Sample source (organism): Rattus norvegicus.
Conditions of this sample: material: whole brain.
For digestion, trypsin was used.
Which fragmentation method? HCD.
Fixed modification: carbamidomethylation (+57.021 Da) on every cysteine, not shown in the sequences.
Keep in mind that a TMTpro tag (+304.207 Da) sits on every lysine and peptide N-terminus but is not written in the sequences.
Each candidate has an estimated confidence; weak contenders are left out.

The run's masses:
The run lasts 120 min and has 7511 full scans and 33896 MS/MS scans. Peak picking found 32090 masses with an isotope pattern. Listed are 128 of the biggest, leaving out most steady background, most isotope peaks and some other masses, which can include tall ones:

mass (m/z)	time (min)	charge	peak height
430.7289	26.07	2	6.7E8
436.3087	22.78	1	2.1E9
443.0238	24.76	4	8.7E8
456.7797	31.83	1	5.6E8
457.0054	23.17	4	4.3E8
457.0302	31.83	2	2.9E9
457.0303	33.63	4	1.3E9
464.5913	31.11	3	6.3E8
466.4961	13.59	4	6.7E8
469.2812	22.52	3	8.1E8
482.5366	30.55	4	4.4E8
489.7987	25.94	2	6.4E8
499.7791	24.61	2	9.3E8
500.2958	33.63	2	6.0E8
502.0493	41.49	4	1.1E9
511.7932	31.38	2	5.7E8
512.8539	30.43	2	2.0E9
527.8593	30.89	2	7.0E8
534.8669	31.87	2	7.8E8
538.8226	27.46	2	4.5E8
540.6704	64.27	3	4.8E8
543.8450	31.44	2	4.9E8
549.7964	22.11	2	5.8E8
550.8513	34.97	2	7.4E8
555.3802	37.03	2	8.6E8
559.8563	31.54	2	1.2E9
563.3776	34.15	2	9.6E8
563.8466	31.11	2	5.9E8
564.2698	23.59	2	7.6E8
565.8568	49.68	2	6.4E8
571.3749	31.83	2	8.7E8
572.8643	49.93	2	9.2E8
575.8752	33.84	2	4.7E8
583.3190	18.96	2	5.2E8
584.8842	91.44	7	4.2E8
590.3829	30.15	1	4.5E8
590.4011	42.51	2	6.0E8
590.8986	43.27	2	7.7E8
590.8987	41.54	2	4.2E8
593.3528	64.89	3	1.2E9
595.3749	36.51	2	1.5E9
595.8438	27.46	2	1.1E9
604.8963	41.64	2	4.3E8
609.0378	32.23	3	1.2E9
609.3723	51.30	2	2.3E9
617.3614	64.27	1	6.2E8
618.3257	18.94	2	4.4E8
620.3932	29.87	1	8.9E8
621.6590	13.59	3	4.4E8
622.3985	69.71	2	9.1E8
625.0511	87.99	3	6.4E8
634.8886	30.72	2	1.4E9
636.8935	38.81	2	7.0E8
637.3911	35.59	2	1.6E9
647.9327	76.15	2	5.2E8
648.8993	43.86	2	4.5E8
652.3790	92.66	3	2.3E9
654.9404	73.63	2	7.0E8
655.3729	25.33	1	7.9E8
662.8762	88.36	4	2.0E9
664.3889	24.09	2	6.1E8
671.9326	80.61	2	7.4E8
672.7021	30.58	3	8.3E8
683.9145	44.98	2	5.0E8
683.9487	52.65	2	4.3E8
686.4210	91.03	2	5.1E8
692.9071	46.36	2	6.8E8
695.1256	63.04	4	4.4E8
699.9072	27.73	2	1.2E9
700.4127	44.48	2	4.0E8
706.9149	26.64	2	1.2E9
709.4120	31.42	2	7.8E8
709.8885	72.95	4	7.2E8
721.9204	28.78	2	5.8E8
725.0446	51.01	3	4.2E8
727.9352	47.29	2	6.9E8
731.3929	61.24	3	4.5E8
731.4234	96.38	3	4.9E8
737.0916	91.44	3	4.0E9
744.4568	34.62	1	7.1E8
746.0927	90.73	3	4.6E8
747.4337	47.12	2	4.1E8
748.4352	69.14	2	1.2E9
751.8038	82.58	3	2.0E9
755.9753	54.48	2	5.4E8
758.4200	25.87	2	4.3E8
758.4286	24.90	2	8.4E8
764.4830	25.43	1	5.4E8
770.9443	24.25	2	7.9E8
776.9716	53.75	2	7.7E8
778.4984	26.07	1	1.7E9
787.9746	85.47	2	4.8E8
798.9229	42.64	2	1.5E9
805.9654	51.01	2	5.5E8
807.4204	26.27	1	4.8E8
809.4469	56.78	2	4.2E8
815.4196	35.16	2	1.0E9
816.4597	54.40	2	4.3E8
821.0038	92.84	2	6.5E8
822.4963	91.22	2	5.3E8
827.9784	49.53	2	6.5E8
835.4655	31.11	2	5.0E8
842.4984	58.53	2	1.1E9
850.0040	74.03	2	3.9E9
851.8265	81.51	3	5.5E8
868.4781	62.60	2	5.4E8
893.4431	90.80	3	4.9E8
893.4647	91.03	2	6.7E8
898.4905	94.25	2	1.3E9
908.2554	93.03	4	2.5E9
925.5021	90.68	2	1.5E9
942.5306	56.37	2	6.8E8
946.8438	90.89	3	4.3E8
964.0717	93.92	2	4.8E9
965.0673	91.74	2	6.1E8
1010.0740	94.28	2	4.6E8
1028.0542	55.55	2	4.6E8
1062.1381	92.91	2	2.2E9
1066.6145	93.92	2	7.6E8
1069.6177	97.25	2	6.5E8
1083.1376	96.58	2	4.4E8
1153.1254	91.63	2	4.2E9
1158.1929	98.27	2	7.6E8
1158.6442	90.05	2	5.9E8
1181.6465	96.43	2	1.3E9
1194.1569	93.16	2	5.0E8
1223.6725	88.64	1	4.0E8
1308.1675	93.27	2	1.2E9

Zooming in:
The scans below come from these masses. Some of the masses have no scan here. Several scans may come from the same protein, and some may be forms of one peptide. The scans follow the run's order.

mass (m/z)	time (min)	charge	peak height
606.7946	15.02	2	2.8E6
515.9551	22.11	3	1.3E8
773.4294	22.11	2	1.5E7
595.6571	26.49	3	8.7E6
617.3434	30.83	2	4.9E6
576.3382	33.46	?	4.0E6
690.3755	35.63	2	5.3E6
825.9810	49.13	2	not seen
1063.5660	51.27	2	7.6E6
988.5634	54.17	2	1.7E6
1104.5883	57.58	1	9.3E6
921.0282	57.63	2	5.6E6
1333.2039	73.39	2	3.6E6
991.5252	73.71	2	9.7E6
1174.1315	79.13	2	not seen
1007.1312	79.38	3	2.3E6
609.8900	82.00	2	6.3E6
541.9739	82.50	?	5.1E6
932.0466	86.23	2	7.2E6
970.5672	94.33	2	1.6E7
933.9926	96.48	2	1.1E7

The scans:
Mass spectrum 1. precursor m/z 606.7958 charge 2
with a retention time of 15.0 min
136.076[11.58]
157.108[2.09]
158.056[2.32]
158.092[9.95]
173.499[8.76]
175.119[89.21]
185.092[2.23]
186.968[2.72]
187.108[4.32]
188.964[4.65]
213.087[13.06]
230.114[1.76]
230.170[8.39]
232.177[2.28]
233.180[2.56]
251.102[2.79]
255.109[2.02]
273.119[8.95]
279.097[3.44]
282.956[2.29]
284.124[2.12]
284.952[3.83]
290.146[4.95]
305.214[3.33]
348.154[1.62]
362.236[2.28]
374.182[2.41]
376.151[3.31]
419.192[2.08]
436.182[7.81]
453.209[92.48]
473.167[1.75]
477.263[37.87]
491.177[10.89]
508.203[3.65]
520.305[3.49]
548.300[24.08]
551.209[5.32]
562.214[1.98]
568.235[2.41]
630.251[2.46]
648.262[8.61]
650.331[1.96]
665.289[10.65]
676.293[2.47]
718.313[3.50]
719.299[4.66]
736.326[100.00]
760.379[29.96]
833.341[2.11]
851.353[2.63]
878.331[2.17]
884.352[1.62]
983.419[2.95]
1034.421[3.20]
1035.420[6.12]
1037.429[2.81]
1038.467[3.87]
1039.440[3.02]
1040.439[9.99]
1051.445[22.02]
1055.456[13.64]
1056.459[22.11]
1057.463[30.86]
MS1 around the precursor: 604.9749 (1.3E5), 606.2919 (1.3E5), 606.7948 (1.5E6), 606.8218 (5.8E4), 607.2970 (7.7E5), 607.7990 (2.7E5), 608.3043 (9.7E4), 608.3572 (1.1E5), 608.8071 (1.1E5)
ID: GDAPDYDR
Estimated confidence: 0.99
Assigned peaks: [(736.326, "y6+"), (453.209, "y3+"), (175.119, "y1+"), (477.263, "b2+"), (760.379, "b5+"), (548.300, "b3+"), (213.087, "internal PD"), (136.076, "imm(Y)"), (491.177, "internal PDYD"), (665.289, "y5+"), (158.092, "y1-NH3+"), (273.119, "y2-NH3+"), (648.262, "y5-NH3+"), (436.182, "y3-NH3+"), (551.209, "y4-NH3+"), (290.146, "y2+"), (719.299, "y6-NH3+"), (1038.467, "b7+"), (718.313, "y6-H2O+"), (520.305, "a3+"), (279.097, "internal DY"), (305.214, "intact tag"), (376.151, "internal PDY"), (251.102, "internal DY-CO"), (851.353, "y7+"), (568.235, "y4+"), (362.236, "b1+"), (185.092, "internal PD-CO"), (284.124, "internal DAP"), (833.341, "y7-H2O+"), (157.108, "y1-H2O+")]

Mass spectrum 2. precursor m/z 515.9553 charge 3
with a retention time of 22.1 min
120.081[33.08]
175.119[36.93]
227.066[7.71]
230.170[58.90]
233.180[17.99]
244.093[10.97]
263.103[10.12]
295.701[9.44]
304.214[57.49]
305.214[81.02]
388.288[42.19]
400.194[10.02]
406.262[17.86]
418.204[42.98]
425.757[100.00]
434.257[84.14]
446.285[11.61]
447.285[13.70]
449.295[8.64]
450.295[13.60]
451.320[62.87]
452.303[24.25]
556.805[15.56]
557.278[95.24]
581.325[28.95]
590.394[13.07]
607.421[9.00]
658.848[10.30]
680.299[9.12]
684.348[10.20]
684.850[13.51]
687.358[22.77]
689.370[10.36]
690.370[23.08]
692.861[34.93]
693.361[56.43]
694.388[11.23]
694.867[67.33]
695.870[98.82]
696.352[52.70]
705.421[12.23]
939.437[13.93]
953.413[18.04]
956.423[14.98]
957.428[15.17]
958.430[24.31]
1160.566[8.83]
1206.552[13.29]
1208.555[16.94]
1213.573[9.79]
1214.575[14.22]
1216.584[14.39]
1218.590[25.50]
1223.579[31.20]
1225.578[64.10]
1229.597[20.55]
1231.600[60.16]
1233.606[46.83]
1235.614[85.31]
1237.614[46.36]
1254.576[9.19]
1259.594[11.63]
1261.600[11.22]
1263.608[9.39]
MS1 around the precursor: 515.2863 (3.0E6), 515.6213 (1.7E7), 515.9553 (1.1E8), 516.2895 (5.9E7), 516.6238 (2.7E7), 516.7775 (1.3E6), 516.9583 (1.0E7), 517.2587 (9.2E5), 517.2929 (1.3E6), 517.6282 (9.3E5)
ID: EFDQDRK
Estimated confidence: 0.98
Assigned peaks: [(425.757, "y4++"), (434.257, "b1+"), (305.214, "intact tag"), (451.320, "y1+"), (304.214, "y2++"), (696.352, "b3+"), (120.081, "imm(F)"), (581.325, "b2+"), (406.262, "a1+"), (556.805, "y6++"), (939.437, "b5+"), (590.394, "y2-NH3+"), (705.421, "y3-NH3+"), (400.194, "internal QDR"), (295.701, "y2-NH3++"), (607.421, "y2+")]

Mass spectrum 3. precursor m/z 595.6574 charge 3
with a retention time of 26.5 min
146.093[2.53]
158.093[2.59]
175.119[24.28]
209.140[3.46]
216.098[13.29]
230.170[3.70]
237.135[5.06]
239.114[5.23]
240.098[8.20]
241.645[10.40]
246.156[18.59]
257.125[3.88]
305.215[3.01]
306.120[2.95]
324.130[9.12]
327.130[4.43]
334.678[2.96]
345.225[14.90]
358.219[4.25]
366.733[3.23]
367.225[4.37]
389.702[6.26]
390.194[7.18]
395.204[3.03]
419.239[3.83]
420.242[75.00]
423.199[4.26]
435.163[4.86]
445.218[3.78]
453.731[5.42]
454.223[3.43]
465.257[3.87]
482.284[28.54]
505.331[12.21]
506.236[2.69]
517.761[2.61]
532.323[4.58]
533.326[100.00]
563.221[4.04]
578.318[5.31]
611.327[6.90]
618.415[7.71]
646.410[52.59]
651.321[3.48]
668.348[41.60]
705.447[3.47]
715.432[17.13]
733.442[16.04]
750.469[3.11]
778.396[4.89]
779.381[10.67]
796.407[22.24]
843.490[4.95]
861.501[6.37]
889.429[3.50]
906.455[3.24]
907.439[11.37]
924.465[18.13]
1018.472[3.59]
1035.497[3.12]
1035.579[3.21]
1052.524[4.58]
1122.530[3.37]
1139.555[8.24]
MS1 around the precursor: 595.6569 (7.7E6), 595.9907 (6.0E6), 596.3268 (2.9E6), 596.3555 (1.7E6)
ID: DILSQQQGEHVAR
Estimated confidence: 0.99
Assigned peaks: [(533.326, "b2+"), (420.242, "b1+"), (646.410, "b3+"), (668.348, "y6+"), (482.284, "y4+"), (175.119, "y1+"), (796.407, "y7+"), (246.156, "y2+"), (924.465, "y8+"), (715.432, "b4-H2O+"), (733.442, "b4+"), (345.225, "y3+"), (216.098, "internal SQ"), (505.331, "a2+"), (907.439, "y8-NH3+"), (779.381, "y7-NH3+"), (241.645, "y4++"), (324.130, "internal GEH"), (1139.555, "y10+"), (618.415, "a3+"), (390.194, "y7-NH3++"), (611.327, "y5+"), (861.501, "b5+"), (389.702, "y7-H2O++"), (453.731, "y8-H2O++"), (237.135, "internal HV"), (843.490, "b5-H2O+"), (778.396, "y7-H2O+"), (1052.524, "y9+"), (423.199, "internal GEHV"), (257.125, "internal QQ"), (465.257, "y4-NH3+"), (651.321, "y6-NH3+"), (705.447, "a4+"), (209.140, "internal HV-CO"), (454.223, "y8-NH3++"), (1122.530, "y10-NH3+"), (906.455, "y8-H2O+"), (1035.497, "y9-NH3+"), (305.215, "intact tag"), (334.678, "y6++"), (306.120, "internal GEH-H2O"), (517.761, "y9-H2O++"), (158.093, "y1-NH3+")]

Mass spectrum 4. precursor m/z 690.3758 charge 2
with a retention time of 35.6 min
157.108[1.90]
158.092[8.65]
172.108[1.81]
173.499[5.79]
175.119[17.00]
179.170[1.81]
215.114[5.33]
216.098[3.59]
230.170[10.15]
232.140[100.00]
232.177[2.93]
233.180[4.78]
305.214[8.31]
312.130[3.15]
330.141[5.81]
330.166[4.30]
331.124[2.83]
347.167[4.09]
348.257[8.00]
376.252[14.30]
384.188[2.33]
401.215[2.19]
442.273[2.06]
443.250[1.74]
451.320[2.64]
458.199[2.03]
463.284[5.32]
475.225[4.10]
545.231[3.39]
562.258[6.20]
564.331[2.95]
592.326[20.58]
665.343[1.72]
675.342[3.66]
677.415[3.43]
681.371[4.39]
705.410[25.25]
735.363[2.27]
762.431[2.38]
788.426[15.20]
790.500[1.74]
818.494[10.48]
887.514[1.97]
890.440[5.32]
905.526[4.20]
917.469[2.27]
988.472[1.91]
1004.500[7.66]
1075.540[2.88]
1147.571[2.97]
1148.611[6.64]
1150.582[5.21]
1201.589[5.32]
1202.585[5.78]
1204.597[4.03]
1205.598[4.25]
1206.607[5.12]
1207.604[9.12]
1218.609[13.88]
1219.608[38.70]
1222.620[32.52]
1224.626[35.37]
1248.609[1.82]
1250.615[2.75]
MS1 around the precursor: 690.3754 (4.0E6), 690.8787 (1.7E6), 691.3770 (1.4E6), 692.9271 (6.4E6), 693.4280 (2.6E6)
ID: ASELLSQDGR
Estimated confidence: 0.99
Assigned peaks: [(232.140, "y2+"), (705.410, "b4+"), (592.326, "b3+"), (175.119, "y1+"), (788.426, "y7+"), (376.252, "b1+"), (818.494, "b5+"), (158.092, "y1-NH3+"), (305.214, "intact tag"), (348.257, "a1+"), (1004.500, "y9+"), (1148.611, "b8+"), (562.258, "y5+"), (330.141, "y3-NH3+"), (215.114, "y2-NH3+"), (463.284, "b2+"), (681.371, "prec-H2O++"), (330.166, "internal SEL"), (905.526, "b6+"), (475.225, "y4+"), (347.167, "y3+"), (675.342, "y6+"), (216.098, "internal SQ"), (677.415, "a4+"), (545.231, "y5-NH3+"), (564.331, "a3+"), (331.124, "internal SQD"), (917.469, "y8+"), (458.199, "y4-NH3+"), (887.514, "b6-H2O+"), (157.108, "y1-H2O+"), (443.250, "internal SELL"), (790.500, "a5+")]

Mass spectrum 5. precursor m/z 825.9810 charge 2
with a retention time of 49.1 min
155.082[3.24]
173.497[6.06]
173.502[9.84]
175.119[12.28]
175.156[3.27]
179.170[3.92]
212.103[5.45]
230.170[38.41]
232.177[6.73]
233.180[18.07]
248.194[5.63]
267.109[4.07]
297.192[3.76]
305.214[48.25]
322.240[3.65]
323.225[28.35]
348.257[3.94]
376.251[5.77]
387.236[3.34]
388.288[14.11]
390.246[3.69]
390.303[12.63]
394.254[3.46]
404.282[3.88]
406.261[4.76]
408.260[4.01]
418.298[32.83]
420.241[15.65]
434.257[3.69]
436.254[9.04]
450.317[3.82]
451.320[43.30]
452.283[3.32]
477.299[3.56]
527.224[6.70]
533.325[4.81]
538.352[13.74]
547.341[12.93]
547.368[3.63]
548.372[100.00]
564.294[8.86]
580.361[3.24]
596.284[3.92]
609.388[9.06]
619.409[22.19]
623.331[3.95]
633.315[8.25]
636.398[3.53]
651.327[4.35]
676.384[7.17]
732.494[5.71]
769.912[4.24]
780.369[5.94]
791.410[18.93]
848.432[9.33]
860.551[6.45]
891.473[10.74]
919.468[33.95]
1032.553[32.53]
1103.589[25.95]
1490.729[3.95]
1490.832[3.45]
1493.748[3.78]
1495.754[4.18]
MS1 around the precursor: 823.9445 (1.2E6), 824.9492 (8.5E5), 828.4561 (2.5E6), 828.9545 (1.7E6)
ID: LEEDGALAPK
Estimated confidence: 0.99
Assigned peaks: [(548.372, "y2+"), (305.214, "intact tag"), (451.320, "y1+"), (919.468, "b6+"), (418.298, "b1+"), (1032.553, "b7+"), (1103.589, "b8+"), (619.409, "y3+"), (791.410, "b4+"), (547.341, "b2+"), (390.303, "a1+"), (891.473, "a6+"), (848.432, "b5+"), (676.384, "b3+"), (860.551, "y6+"), (732.494, "y4+")]

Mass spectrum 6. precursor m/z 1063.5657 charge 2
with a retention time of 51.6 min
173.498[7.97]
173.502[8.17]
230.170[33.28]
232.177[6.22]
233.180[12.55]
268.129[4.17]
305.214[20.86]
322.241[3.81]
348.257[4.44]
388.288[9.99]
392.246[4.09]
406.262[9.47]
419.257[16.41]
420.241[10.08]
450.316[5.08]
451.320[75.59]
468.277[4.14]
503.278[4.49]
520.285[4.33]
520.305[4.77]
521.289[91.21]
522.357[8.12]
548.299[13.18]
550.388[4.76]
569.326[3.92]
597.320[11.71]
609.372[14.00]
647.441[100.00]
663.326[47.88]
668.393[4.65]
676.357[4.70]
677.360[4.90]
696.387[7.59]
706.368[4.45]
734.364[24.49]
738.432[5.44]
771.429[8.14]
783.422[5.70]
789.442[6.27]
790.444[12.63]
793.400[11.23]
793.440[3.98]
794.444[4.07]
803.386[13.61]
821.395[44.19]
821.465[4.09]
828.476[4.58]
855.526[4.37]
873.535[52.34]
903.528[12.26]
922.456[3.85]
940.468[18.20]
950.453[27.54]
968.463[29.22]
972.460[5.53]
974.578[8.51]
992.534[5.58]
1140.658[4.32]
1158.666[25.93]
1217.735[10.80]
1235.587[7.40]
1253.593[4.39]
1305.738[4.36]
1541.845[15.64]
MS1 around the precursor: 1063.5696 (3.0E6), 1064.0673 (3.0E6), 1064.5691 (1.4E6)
ID: NEDASFPSTPEPVK
Estimated confidence: 0.99
Assigned peaks: [(647.441, "y3+"), (451.320, "y1+"), (873.535, "y5+"), (663.326, "b3+"), (821.395, "b5+"), (968.463, "b6+"), (950.453, "b6-H2O+"), (1158.666, "y8+"), (734.364, "b4+"), (305.214, "intact tag"), (940.468, "a6+"), (419.257, "b1+"), (803.386, "b5-H2O+"), (548.299, "b2+"), (793.400, "a5+"), (974.578, "y6+"), (1235.587, "b9-H2O+"), (520.305, "a2+"), (550.388, "y2+"), (706.368, "a4+"), (1253.593, "b9+"), (855.526, "y5-H2O+"), (1305.738, "y9+"), (1140.658, "y8-H2O+")]

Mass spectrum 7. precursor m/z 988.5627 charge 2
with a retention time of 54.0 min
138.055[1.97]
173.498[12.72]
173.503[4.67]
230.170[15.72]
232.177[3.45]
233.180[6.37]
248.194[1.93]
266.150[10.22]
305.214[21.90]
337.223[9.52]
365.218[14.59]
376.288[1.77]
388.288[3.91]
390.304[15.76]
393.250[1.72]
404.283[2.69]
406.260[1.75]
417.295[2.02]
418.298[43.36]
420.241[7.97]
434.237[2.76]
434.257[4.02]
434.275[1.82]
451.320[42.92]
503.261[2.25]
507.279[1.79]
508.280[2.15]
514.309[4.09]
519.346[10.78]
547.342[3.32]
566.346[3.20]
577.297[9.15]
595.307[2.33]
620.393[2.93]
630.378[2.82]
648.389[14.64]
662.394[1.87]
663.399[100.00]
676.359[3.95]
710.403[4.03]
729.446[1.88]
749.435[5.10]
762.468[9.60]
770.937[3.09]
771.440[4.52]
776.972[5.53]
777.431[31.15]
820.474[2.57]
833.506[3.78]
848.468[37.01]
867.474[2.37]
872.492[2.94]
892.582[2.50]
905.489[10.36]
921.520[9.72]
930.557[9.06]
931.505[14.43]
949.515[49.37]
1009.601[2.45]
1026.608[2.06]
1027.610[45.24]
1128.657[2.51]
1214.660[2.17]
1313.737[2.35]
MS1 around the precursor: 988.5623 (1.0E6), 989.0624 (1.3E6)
ID: ITEEATPPAVPDK
Estimated confidence: 0.99
Assigned peaks: [(663.399, "y3+"), (949.515, "b6+"), (1027.610, "y7+"), (418.298, "b1+"), (451.320, "y1+"), (848.468, "b5+"), (777.431, "b4+"), (305.214, "intact tag"), (390.304, "a1+"), (648.389, "b3+"), (365.218, "internal PPAV"), (931.505, "b6-H2O+"), (519.346, "b2+"), (266.150, "internal PPA"), (921.520, "a6+"), (762.468, "y4+"), (577.297, "internal PPAVPD"), (930.557, "y6+"), (749.435, "a4+"), (514.309, "y7++"), (833.506, "y5+"), (566.346, "y2+"), (620.393, "a3+"), (630.378, "b3-H2O+"), (820.474, "a5+"), (1128.657, "y8+"), (1009.601, "y7-H2O+"), (1313.737, "b10+"), (1214.660, "b9+")]

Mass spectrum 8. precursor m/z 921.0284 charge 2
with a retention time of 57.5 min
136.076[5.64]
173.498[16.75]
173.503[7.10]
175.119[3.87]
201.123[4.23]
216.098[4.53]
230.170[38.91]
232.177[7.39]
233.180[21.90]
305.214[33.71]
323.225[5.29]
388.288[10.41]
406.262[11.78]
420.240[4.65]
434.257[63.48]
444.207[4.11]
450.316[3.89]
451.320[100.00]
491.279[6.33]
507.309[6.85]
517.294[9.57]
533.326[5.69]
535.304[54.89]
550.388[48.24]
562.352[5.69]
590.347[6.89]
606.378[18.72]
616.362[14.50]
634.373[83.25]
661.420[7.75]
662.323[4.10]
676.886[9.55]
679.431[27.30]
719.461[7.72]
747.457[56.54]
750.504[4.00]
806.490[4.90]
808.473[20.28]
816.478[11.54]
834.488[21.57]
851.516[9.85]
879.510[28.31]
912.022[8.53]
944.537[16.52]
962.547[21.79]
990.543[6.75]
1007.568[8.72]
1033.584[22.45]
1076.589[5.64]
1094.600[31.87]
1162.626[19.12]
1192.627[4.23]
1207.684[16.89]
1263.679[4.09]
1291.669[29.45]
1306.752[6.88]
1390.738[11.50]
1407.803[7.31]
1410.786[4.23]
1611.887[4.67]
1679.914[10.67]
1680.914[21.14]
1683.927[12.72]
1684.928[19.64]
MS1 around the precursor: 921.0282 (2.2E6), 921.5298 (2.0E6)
ID: ETVLSQAEEVK
Estimated confidence: 0.99
Assigned peaks: [(451.320, "y1+"), (634.373, "b3+"), (434.257, "b1+"), (747.457, "b4+"), (535.304, "b2+"), (550.388, "y2+"), (305.214, "intact tag"), (1094.600, "y7+"), (1291.669, "b9+"), (879.510, "y5+"), (679.431, "y3+"), (1033.584, "b7+"), (962.547, "b6+"), (834.488, "b5+"), (808.473, "y4+"), (1162.626, "b8+"), (606.378, "a3+"), (1207.684, "y8+"), (944.537, "b6-H2O+"), (616.362, "b3-H2O+"), (406.262, "a1+"), (816.478, "b5-H2O+"), (1390.738, "b10+"), (517.294, "b2-H2O+"), (1007.568, "y6+"), (912.022, "prec-H2O++"), (661.420, "y3-H2O+"), (719.461, "a4+"), (1407.803, "y10+"), (1306.752, "y9+"), (507.309, "a2+"), (990.543, "y6-NH3+"), (1076.589, "y7-H2O+"), (806.490, "a5+"), (216.098, "internal SQ"), (201.123, "internal TV"), (1263.679, "a9+")]

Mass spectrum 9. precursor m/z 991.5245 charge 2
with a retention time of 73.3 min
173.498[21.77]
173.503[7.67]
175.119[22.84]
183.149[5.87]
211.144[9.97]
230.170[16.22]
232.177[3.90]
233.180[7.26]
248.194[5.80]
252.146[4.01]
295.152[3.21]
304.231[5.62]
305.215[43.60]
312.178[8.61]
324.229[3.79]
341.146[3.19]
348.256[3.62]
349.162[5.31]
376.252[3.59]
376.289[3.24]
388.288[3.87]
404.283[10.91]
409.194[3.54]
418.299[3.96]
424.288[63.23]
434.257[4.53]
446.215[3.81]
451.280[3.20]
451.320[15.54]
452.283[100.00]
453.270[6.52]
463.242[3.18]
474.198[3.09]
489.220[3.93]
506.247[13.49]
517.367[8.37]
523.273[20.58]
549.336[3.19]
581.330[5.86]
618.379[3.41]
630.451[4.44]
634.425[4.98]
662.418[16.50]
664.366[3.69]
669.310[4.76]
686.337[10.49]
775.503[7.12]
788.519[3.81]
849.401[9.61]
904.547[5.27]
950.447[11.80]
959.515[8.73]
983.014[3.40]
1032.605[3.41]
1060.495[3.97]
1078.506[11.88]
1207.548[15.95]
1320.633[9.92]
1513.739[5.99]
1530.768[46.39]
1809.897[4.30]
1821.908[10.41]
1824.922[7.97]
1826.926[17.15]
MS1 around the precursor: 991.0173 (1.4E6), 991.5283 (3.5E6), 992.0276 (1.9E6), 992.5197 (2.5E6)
ID: FPLIEQTYYPNHR
Estimated confidence: 0.99
Assigned peaks: [(452.283, "b1+"), (424.288, "a1+"), (1530.768, "y12+"), (305.215, "intact tag"), (175.119, "y1+"), (523.273, "y4+"), (662.418, "b3+"), (1207.548, "y9+"), (506.247, "y4-NH3+"), (1078.506, "y8+"), (950.447, "y7+"), (686.337, "y5+"), (211.144, "internal PL"), (1320.633, "y10+"), (849.401, "y6+"), (312.178, "y2+"), (775.503, "b4+"), (453.270, "internal PLIE"), (1513.739, "y12-NH3+"), (183.149, "internal PL-CO"), (581.330, "internal PLIEQ"), (349.162, "internal PNH"), (904.547, "b5+"), (634.425, "a3+"), (669.310, "y5-NH3+"), (1060.495, "y8-H2O+"), (324.229, "internal PLI"), (409.194, "y3-NH3+"), (1032.605, "b6+"), (983.014, "prec-NH3++"), (295.152, "y2-NH3+"), (549.336, "b2+")]

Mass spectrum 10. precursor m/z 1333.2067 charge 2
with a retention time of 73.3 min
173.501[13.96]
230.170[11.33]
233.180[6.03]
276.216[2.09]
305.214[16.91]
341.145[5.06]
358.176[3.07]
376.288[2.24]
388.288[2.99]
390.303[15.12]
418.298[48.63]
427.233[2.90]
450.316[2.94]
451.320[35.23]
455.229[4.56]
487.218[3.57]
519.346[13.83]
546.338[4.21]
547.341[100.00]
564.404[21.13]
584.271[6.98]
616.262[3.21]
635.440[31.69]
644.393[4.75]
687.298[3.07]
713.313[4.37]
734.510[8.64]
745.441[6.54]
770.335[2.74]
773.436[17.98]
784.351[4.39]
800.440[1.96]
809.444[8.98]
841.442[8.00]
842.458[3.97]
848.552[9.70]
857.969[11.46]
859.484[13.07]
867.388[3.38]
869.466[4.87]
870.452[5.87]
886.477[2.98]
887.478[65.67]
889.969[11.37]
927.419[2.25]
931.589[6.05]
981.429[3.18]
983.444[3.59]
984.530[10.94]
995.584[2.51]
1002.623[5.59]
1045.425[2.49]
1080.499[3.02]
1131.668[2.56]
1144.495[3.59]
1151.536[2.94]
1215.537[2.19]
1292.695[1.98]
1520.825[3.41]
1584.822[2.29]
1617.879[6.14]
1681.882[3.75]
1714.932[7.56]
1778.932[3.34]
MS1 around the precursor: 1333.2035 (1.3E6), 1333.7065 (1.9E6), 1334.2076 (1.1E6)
ID: LEPENPPPYEEAM(ox)NVALK
Estimated confidence: 0.99
Assigned peaks: [(547.341, "b2+"), (887.478, "b5+"), (418.298, "b1+"), (451.320, "y1+"), (635.440, "y3+"), (564.404, "y2+"), (773.436, "b4+"), (305.214, "intact tag"), (390.303, "a1+"), (519.346, "a2+"), (859.484, "a5+"), (857.969, "y13-CH4SO++"), (889.969, "y13++"), (984.530, "b6+"), (848.552, "y5+"), (809.444, "y12-CH4SO++"), (734.510, "y4+"), (841.442, "y12++"), (1714.932, "y13-CH4SO+"), (584.271, "internal PPPYE"), (745.441, "a4+"), (1617.879, "y12-CH4SO+"), (931.589, "y6-CH4SO+"), (870.452, "b5-NH3+"), (1002.623, "y7-CH4SO+"), (341.145, "internal PEN"), (869.466, "b5-H2O+"), (644.393, "b3+"), (455.229, "internal PPPY"), (713.313, "internal PPPYEE"), (1681.882, "y12+"), (487.218, "internal PPYE"), (1520.825, "y11-CH4SO+"), (1778.932, "y13+"), (616.262, "internal PPYEE"), (358.176, "internal PPY"), (687.298, "internal PPYEEA"), (1131.668, "y8-CH4SO+"), (995.584, "y6+"), (1584.822, "y11+")]

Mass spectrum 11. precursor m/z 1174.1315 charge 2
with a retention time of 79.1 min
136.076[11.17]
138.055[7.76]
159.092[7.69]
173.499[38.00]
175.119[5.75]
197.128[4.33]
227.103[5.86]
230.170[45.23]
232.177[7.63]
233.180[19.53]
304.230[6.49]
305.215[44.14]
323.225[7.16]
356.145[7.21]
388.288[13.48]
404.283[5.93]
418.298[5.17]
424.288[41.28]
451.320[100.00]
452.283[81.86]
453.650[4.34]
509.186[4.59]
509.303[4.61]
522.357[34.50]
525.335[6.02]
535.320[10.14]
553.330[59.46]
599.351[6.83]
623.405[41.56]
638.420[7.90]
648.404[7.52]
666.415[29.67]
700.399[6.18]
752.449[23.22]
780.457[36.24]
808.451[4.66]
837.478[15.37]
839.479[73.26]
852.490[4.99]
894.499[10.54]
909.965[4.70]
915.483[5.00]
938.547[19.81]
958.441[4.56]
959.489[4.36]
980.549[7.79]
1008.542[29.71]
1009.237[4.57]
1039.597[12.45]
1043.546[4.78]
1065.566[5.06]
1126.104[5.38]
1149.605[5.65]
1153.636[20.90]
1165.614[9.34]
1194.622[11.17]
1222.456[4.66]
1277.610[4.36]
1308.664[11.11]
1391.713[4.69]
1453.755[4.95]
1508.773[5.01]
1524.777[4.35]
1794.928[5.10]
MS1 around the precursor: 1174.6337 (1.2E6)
ID: FTLNGGNWNTVSETAK
Estimated confidence: 0.99
Assigned peaks: [(451.320, "y1+"), (452.283, "b1+"), (839.479, "y5+"), (553.330, "b2+"), (305.215, "intact tag"), (623.405, "y3+"), (424.288, "a1+"), (780.457, "b4+"), (522.357, "y2+"), (1008.542, "b7+"), (666.415, "b3+"), (752.449, "y4+"), (1153.636, "y8+"), (938.547, "y6+"), (837.478, "b5+"), (1039.597, "y7+"), (1194.622, "b8+"), (1308.664, "b9+"), (894.499, "b6+"), (535.320, "b2-H2O+"), (1165.614, "prec-NH3++"), (638.420, "a3+"), (980.549, "a7+"), (159.092, "imm(W)"), (648.404, "b3-H2O+"), (525.335, "a2+"), (1794.928, "y14+"), (1508.773, "b11+"), (1453.755, "y10+"), (1391.713, "b10-H2O+")]

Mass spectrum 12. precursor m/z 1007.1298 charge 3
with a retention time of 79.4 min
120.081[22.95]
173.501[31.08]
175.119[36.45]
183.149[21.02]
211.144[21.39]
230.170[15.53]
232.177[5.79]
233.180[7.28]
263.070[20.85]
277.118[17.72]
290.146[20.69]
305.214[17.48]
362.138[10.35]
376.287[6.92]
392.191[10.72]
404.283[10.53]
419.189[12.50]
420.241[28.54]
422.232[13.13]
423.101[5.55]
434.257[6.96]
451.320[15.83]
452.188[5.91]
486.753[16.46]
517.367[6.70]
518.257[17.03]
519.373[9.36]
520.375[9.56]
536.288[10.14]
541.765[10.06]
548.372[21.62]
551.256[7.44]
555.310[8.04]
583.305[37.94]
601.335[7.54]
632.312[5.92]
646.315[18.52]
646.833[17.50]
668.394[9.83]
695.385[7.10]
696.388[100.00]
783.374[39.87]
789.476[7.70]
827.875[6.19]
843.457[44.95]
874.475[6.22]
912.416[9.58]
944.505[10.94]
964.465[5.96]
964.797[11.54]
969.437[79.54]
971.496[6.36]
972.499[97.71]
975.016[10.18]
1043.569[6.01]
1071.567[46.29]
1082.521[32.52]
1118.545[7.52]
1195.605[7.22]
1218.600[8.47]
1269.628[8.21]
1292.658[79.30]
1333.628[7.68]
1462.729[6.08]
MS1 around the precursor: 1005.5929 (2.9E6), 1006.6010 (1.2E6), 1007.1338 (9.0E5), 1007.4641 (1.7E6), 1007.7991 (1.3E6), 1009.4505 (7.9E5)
ID: DYIFEVM(ox)DCSM(ox)PLIGEHQVEDR
Estimated confidence: 0.99
Assigned peaks: [(696.388, "b3+"), (972.499, "b5+"), (969.437, "y8+"), (1292.658, "y11+"), (1071.567, "b6+"), (843.457, "b4+"), (783.374, "y6+"), (583.305, "b2+"), (175.119, "y1+"), (1082.521, "y9+"), (420.241, "b1+"), (120.081, "imm(F)"), (211.144, "internal PL"), (183.149, "internal PL-CO"), (263.070, "internal M(ox)D"), (290.146, "y2+"), (646.315, "y5+"), (277.118, "internal FE"), (646.833, "y11++"), (305.214, "intact tag"), (518.257, "y4+"), (419.189, "y3+"), (944.505, "a5+"), (392.191, "y6++"), (362.138, "internal VM(ox)D"), (541.765, "y9++"), (668.394, "a3+"), (912.416, "y7+"), (1218.600, "b7+"), (1269.628, "b8-CH4SO+"), (555.310, "a2+"), (1333.628, "b8+"), (1195.605, "y10+"), (1462.729, "y13-CH4SO+"), (1043.569, "a6+"), (452.188, "internal GEHQ"), (423.101, "internal M(ox)DC")]

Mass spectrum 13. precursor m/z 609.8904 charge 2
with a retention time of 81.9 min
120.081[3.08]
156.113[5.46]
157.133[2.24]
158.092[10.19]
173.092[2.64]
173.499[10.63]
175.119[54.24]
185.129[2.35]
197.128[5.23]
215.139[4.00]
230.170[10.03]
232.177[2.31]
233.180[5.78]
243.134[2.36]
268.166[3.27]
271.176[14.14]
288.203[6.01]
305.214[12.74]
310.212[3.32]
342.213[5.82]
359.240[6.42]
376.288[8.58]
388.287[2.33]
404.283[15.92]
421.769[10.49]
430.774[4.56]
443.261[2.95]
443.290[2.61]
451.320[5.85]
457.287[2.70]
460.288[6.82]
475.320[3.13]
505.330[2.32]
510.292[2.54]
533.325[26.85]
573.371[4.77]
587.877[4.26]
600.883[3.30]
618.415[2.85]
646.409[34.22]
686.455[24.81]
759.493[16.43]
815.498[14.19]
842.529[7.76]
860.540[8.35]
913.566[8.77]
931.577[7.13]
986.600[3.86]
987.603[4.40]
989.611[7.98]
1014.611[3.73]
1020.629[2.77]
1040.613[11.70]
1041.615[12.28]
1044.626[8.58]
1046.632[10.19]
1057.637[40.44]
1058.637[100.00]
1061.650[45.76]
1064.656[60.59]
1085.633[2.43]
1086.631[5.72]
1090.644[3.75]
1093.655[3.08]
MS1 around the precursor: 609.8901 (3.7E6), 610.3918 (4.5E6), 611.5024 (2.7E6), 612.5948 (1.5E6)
ID: VEILTALR
Estimated confidence: 0.99
Assigned peaks: [(175.119, "y1+"), (646.409, "b3+"), (533.325, "b2+"), (686.455, "y6+"), (759.493, "b4+"), (404.283, "b1+"), (815.498, "y7+"), (271.176, "y2-NH3+"), (305.214, "intact tag"), (158.092, "y1-NH3+"), (913.566, "b6-H2O+"), (376.288, "a1+"), (860.540, "b5+"), (842.529, "b5-H2O+"), (931.577, "b6+"), (460.288, "y4+"), (359.240, "y3+"), (288.203, "y2+"), (342.213, "y3-NH3+"), (573.371, "y5+"), (600.883, "prec-H2O++"), (443.261, "y4-NH3+"), (618.415, "a3+"), (505.330, "a2+")]

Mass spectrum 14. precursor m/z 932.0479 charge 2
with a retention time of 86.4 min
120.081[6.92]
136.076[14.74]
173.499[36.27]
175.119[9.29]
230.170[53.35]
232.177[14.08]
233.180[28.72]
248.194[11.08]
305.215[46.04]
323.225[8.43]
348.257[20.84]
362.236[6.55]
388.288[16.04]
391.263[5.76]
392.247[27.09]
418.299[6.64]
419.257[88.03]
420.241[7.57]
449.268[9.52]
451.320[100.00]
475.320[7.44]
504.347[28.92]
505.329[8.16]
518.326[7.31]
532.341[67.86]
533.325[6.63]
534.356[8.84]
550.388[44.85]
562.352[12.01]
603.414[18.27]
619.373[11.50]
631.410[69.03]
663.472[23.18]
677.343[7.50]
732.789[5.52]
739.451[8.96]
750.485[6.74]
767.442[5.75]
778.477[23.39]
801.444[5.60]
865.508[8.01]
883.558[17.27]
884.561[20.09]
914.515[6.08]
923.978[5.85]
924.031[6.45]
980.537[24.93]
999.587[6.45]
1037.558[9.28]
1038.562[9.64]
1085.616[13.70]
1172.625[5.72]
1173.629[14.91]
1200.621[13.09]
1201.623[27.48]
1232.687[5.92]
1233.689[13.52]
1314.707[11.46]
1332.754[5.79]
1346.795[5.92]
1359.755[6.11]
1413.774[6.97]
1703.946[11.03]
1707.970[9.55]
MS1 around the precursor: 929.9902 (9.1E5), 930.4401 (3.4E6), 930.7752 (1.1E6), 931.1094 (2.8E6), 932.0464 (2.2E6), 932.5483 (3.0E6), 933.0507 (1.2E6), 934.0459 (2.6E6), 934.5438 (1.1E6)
ID: NLVFSDGYIVK
Estimated confidence: 0.99
Assigned peaks: [(451.320, "y1+"), (419.257, "b1+"), (631.410, "b3+"), (532.341, "b2+"), (305.215, "intact tag"), (550.388, "y2+"), (504.347, "a2+"), (980.537, "b6+"), (778.477, "b4+"), (663.472, "y3+"), (603.414, "a3+"), (883.558, "y5+"), (136.076, "imm(Y)"), (1085.616, "y7+"), (1200.621, "b8+"), (1038.562, "b7+ iso1"), (1037.558, "b7+"), (865.508, "b5+"), (120.081, "imm(F)"), (750.485, "a4+"), (1232.687, "y8+"), (391.263, "a1+"), (1172.625, "a8+")]

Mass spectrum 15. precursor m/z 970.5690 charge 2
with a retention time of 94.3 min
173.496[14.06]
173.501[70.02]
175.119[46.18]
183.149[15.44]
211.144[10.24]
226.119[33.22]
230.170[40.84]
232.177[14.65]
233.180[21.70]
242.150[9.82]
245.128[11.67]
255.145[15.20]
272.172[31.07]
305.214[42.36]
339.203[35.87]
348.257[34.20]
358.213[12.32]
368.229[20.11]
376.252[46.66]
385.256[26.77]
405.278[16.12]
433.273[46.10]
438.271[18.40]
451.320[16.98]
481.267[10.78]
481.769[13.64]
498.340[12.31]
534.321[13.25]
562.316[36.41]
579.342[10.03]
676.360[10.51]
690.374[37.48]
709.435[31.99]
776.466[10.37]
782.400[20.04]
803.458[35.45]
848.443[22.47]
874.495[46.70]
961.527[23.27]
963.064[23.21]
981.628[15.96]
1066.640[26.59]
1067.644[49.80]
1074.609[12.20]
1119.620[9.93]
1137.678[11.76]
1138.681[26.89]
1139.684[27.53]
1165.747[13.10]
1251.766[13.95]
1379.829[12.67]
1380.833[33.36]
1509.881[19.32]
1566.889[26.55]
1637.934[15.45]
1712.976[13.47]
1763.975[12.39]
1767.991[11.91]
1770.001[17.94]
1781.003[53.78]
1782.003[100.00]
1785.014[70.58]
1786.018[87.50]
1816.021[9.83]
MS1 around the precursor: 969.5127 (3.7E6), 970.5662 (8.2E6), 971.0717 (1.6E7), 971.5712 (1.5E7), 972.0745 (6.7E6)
ID: AGEQLAPFLPQLVPR
Estimated confidence: 0.95
Assigned peaks: [(874.495, "b6+"), (376.252, "b1+"), (175.119, "y1+"), (433.273, "b2+"), (305.214, "intact tag"), (690.374, "b4+"), (562.316, "b3+"), (339.203, "internal LPQ"), (803.458, "b5+"), (348.257, "a1+"), (709.435, "y6+"), (272.172, "y2+"), (1066.640, "y9+"), (438.271, "internal PQLV"), (405.278, "a2+"), (255.145, "y2-NH3+"), (534.321, "a3+"), (358.213, "internal PFL"), (1137.678, "y10+")]
Likely also present: QENTAILQQLLPLR (2+, m/z 971.08): y3+ 385.256, y4+ 498.340, b3+ 676.360, b5+ 848.443, b6+ 961.527, b7+ 1074.609, y12+ 1379.829

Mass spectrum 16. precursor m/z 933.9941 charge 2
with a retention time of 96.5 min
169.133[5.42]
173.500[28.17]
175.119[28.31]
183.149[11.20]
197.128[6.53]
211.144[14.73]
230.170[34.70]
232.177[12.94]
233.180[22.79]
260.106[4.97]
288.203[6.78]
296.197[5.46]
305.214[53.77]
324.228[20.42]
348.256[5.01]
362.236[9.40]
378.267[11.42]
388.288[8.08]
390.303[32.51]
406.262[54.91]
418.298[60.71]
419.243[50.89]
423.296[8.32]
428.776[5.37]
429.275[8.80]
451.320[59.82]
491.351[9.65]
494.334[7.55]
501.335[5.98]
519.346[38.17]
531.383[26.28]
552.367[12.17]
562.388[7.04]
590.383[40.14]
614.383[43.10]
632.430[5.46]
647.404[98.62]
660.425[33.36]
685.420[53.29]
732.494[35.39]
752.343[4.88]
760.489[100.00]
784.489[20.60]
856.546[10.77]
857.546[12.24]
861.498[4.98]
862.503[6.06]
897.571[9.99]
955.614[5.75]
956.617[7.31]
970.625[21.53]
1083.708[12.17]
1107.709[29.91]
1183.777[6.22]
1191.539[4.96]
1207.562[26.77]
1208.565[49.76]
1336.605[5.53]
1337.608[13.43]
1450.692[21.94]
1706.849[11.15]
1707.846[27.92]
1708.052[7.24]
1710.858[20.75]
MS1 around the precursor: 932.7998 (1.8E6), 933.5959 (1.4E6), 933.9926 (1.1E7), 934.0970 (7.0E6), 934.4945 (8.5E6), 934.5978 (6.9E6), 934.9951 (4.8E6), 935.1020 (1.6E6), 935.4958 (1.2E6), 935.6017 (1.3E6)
ID: LLEPVVCMSDMLR
Estimated confidence: 0.99
Assigned peaks: [(418.298, "b1+"), (305.214, "intact tag"), (419.243, "y3+"), (660.425, "b3+"), (390.303, "a1+"), (175.119, "y1+"), (1207.562, "y10+"), (531.383, "b2+"), (856.546, "b5+"), (288.203, "y2+"), (955.614, "b6+"), (1336.605, "y11+"), (296.197, "internal PVV"), (632.430, "a3+"), (752.343, "y6+")]
Likely also present: TLAGLPLLVAYK (2+, m/z 934.10): y1+ 451.320, b2+ 519.346, b3+ 590.383, y2+ 614.383, b4+ 647.404, y3+ 685.420, b5+ 760.489, y4+ 784.489, b6+ 857.546, y5+ 897.571, b7+ 970.625, b8+ 1083.708, y7+ 1107.709

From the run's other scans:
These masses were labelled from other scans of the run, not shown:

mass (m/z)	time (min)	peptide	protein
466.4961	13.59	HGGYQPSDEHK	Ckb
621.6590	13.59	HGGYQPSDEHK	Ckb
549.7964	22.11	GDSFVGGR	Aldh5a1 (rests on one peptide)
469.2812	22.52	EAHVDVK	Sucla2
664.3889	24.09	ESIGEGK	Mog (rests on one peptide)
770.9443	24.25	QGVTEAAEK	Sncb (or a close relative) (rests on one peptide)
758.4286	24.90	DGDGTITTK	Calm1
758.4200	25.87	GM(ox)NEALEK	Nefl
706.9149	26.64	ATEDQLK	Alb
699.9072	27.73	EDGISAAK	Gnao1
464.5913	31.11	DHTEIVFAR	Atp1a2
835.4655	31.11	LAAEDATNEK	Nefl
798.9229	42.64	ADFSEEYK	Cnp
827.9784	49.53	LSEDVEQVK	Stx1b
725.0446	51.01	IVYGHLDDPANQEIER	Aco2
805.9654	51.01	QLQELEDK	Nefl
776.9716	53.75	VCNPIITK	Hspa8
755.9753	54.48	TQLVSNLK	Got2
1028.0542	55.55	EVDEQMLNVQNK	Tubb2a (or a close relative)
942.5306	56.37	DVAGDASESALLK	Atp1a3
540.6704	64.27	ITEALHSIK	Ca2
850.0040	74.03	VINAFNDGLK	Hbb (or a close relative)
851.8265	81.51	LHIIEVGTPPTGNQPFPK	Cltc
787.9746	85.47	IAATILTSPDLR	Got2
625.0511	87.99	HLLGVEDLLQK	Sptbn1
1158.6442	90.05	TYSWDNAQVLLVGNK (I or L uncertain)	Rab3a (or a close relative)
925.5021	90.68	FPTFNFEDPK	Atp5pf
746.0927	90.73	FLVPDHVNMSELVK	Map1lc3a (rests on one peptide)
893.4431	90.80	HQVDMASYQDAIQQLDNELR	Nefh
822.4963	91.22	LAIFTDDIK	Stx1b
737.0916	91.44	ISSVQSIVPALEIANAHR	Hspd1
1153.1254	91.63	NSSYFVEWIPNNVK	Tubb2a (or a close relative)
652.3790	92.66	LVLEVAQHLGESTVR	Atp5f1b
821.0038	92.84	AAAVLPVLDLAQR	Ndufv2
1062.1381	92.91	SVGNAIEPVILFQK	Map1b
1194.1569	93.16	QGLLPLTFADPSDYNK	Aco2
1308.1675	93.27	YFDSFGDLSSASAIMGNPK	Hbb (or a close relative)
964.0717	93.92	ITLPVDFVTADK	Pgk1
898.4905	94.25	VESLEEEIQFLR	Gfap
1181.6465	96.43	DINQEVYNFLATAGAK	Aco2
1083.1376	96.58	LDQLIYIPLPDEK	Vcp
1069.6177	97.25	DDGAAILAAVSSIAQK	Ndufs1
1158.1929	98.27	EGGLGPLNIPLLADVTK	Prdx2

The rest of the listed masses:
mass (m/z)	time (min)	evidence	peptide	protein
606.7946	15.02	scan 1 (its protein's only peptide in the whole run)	GDAPDYDR	Gstm2 (or a close relative) (rests on one peptide)
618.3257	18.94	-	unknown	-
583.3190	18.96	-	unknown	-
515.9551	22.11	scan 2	EFDQDRK	Map2
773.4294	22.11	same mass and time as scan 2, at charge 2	EFDQDRK	Map2
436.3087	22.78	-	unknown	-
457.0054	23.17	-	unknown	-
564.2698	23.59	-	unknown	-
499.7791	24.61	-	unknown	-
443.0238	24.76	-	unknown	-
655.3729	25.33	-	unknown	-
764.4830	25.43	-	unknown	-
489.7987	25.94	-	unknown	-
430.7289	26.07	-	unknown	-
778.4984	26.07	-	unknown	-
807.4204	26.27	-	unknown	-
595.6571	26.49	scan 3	DILSQQQGEHVAR	Calcoco1
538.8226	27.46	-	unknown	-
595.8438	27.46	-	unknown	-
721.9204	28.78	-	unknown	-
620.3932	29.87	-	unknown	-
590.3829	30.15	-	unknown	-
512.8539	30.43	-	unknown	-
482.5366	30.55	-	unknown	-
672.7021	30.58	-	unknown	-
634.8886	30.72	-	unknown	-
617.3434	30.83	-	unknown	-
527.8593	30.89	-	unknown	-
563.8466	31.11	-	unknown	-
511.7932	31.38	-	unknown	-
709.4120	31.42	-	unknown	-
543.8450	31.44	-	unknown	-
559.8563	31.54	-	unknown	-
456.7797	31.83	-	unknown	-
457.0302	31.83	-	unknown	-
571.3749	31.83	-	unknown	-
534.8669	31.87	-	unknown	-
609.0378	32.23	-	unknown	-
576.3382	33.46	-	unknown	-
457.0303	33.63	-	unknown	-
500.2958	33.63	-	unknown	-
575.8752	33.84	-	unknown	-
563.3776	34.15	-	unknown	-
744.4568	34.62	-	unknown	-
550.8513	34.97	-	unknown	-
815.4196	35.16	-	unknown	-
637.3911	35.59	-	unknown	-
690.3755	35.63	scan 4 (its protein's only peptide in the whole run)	ASELLSQDGR	Ppp2r5c (rests on one peptide)
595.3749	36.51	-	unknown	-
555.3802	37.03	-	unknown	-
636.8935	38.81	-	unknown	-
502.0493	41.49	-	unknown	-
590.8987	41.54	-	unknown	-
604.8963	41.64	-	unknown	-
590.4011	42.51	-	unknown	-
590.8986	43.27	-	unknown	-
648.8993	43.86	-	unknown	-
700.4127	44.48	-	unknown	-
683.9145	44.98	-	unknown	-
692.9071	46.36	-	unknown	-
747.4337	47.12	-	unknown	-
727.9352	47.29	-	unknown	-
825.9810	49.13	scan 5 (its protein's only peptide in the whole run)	LEEDGALAPK	Lztr1 (rests on one peptide)
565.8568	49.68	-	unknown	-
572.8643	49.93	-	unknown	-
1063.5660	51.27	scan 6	NEDASFPSTPEPVK	Rtn4
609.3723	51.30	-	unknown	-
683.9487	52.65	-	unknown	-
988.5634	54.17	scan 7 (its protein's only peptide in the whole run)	ITEEATPPAVPDK	Nup214 (rests on one peptide)
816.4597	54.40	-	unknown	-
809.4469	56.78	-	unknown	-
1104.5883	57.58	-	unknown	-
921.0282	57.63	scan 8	ETVLSQAEEVK	Akap5
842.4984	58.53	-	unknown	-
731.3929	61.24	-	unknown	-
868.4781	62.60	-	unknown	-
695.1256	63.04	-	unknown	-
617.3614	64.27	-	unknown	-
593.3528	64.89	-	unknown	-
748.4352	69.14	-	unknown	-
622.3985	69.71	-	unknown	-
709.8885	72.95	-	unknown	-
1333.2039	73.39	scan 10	LEPENPPPYEEAM(ox)NVALK	Rtn4
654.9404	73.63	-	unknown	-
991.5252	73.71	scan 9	FPLIEQTYYPNHR	Syn2
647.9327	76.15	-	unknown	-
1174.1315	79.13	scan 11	FTLNGGNWNTVSETAK	Rps6ka1
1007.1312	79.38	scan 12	DYIFEVM(ox)DCSM(ox)PLIGEHQVEDR	Syn2
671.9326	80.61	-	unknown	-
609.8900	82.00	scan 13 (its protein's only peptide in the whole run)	VEILTALR	Lzic (rests on one peptide)
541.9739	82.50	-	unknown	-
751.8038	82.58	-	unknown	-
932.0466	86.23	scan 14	NLVFSDGYIVK	Rps6ka1
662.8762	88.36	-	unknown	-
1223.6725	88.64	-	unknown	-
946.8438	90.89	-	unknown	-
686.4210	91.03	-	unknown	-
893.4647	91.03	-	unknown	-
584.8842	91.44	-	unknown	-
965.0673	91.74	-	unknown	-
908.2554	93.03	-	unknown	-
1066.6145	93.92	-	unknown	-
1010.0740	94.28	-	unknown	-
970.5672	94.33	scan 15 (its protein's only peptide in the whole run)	AGEQLAPFLPQLVPR	Ecpas (rests on one peptide)
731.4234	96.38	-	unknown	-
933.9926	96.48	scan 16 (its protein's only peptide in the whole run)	LLEPVVCMSDMLR	Vps4a (rests on one peptide)

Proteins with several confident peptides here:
- Scans 6 and 10: 2 peptides of Reticulon-4 (Rtn4, Q9JK11). These scans cover residues 421-434 and 629-646 of its 1163 residues.
- Scans 9 and 12: 2 peptides of Synapsin-2 (Syn2, Q63537). These scans cover residues 245-257 and 383-404 of its 586 residues.
- Scans 11 and 14: 2 peptides of Ribosomal protein S6 kinase (Rps6ka1, A0A8I6AP54). These scans cover residues 417-427 and 640-655 of its 741 residues.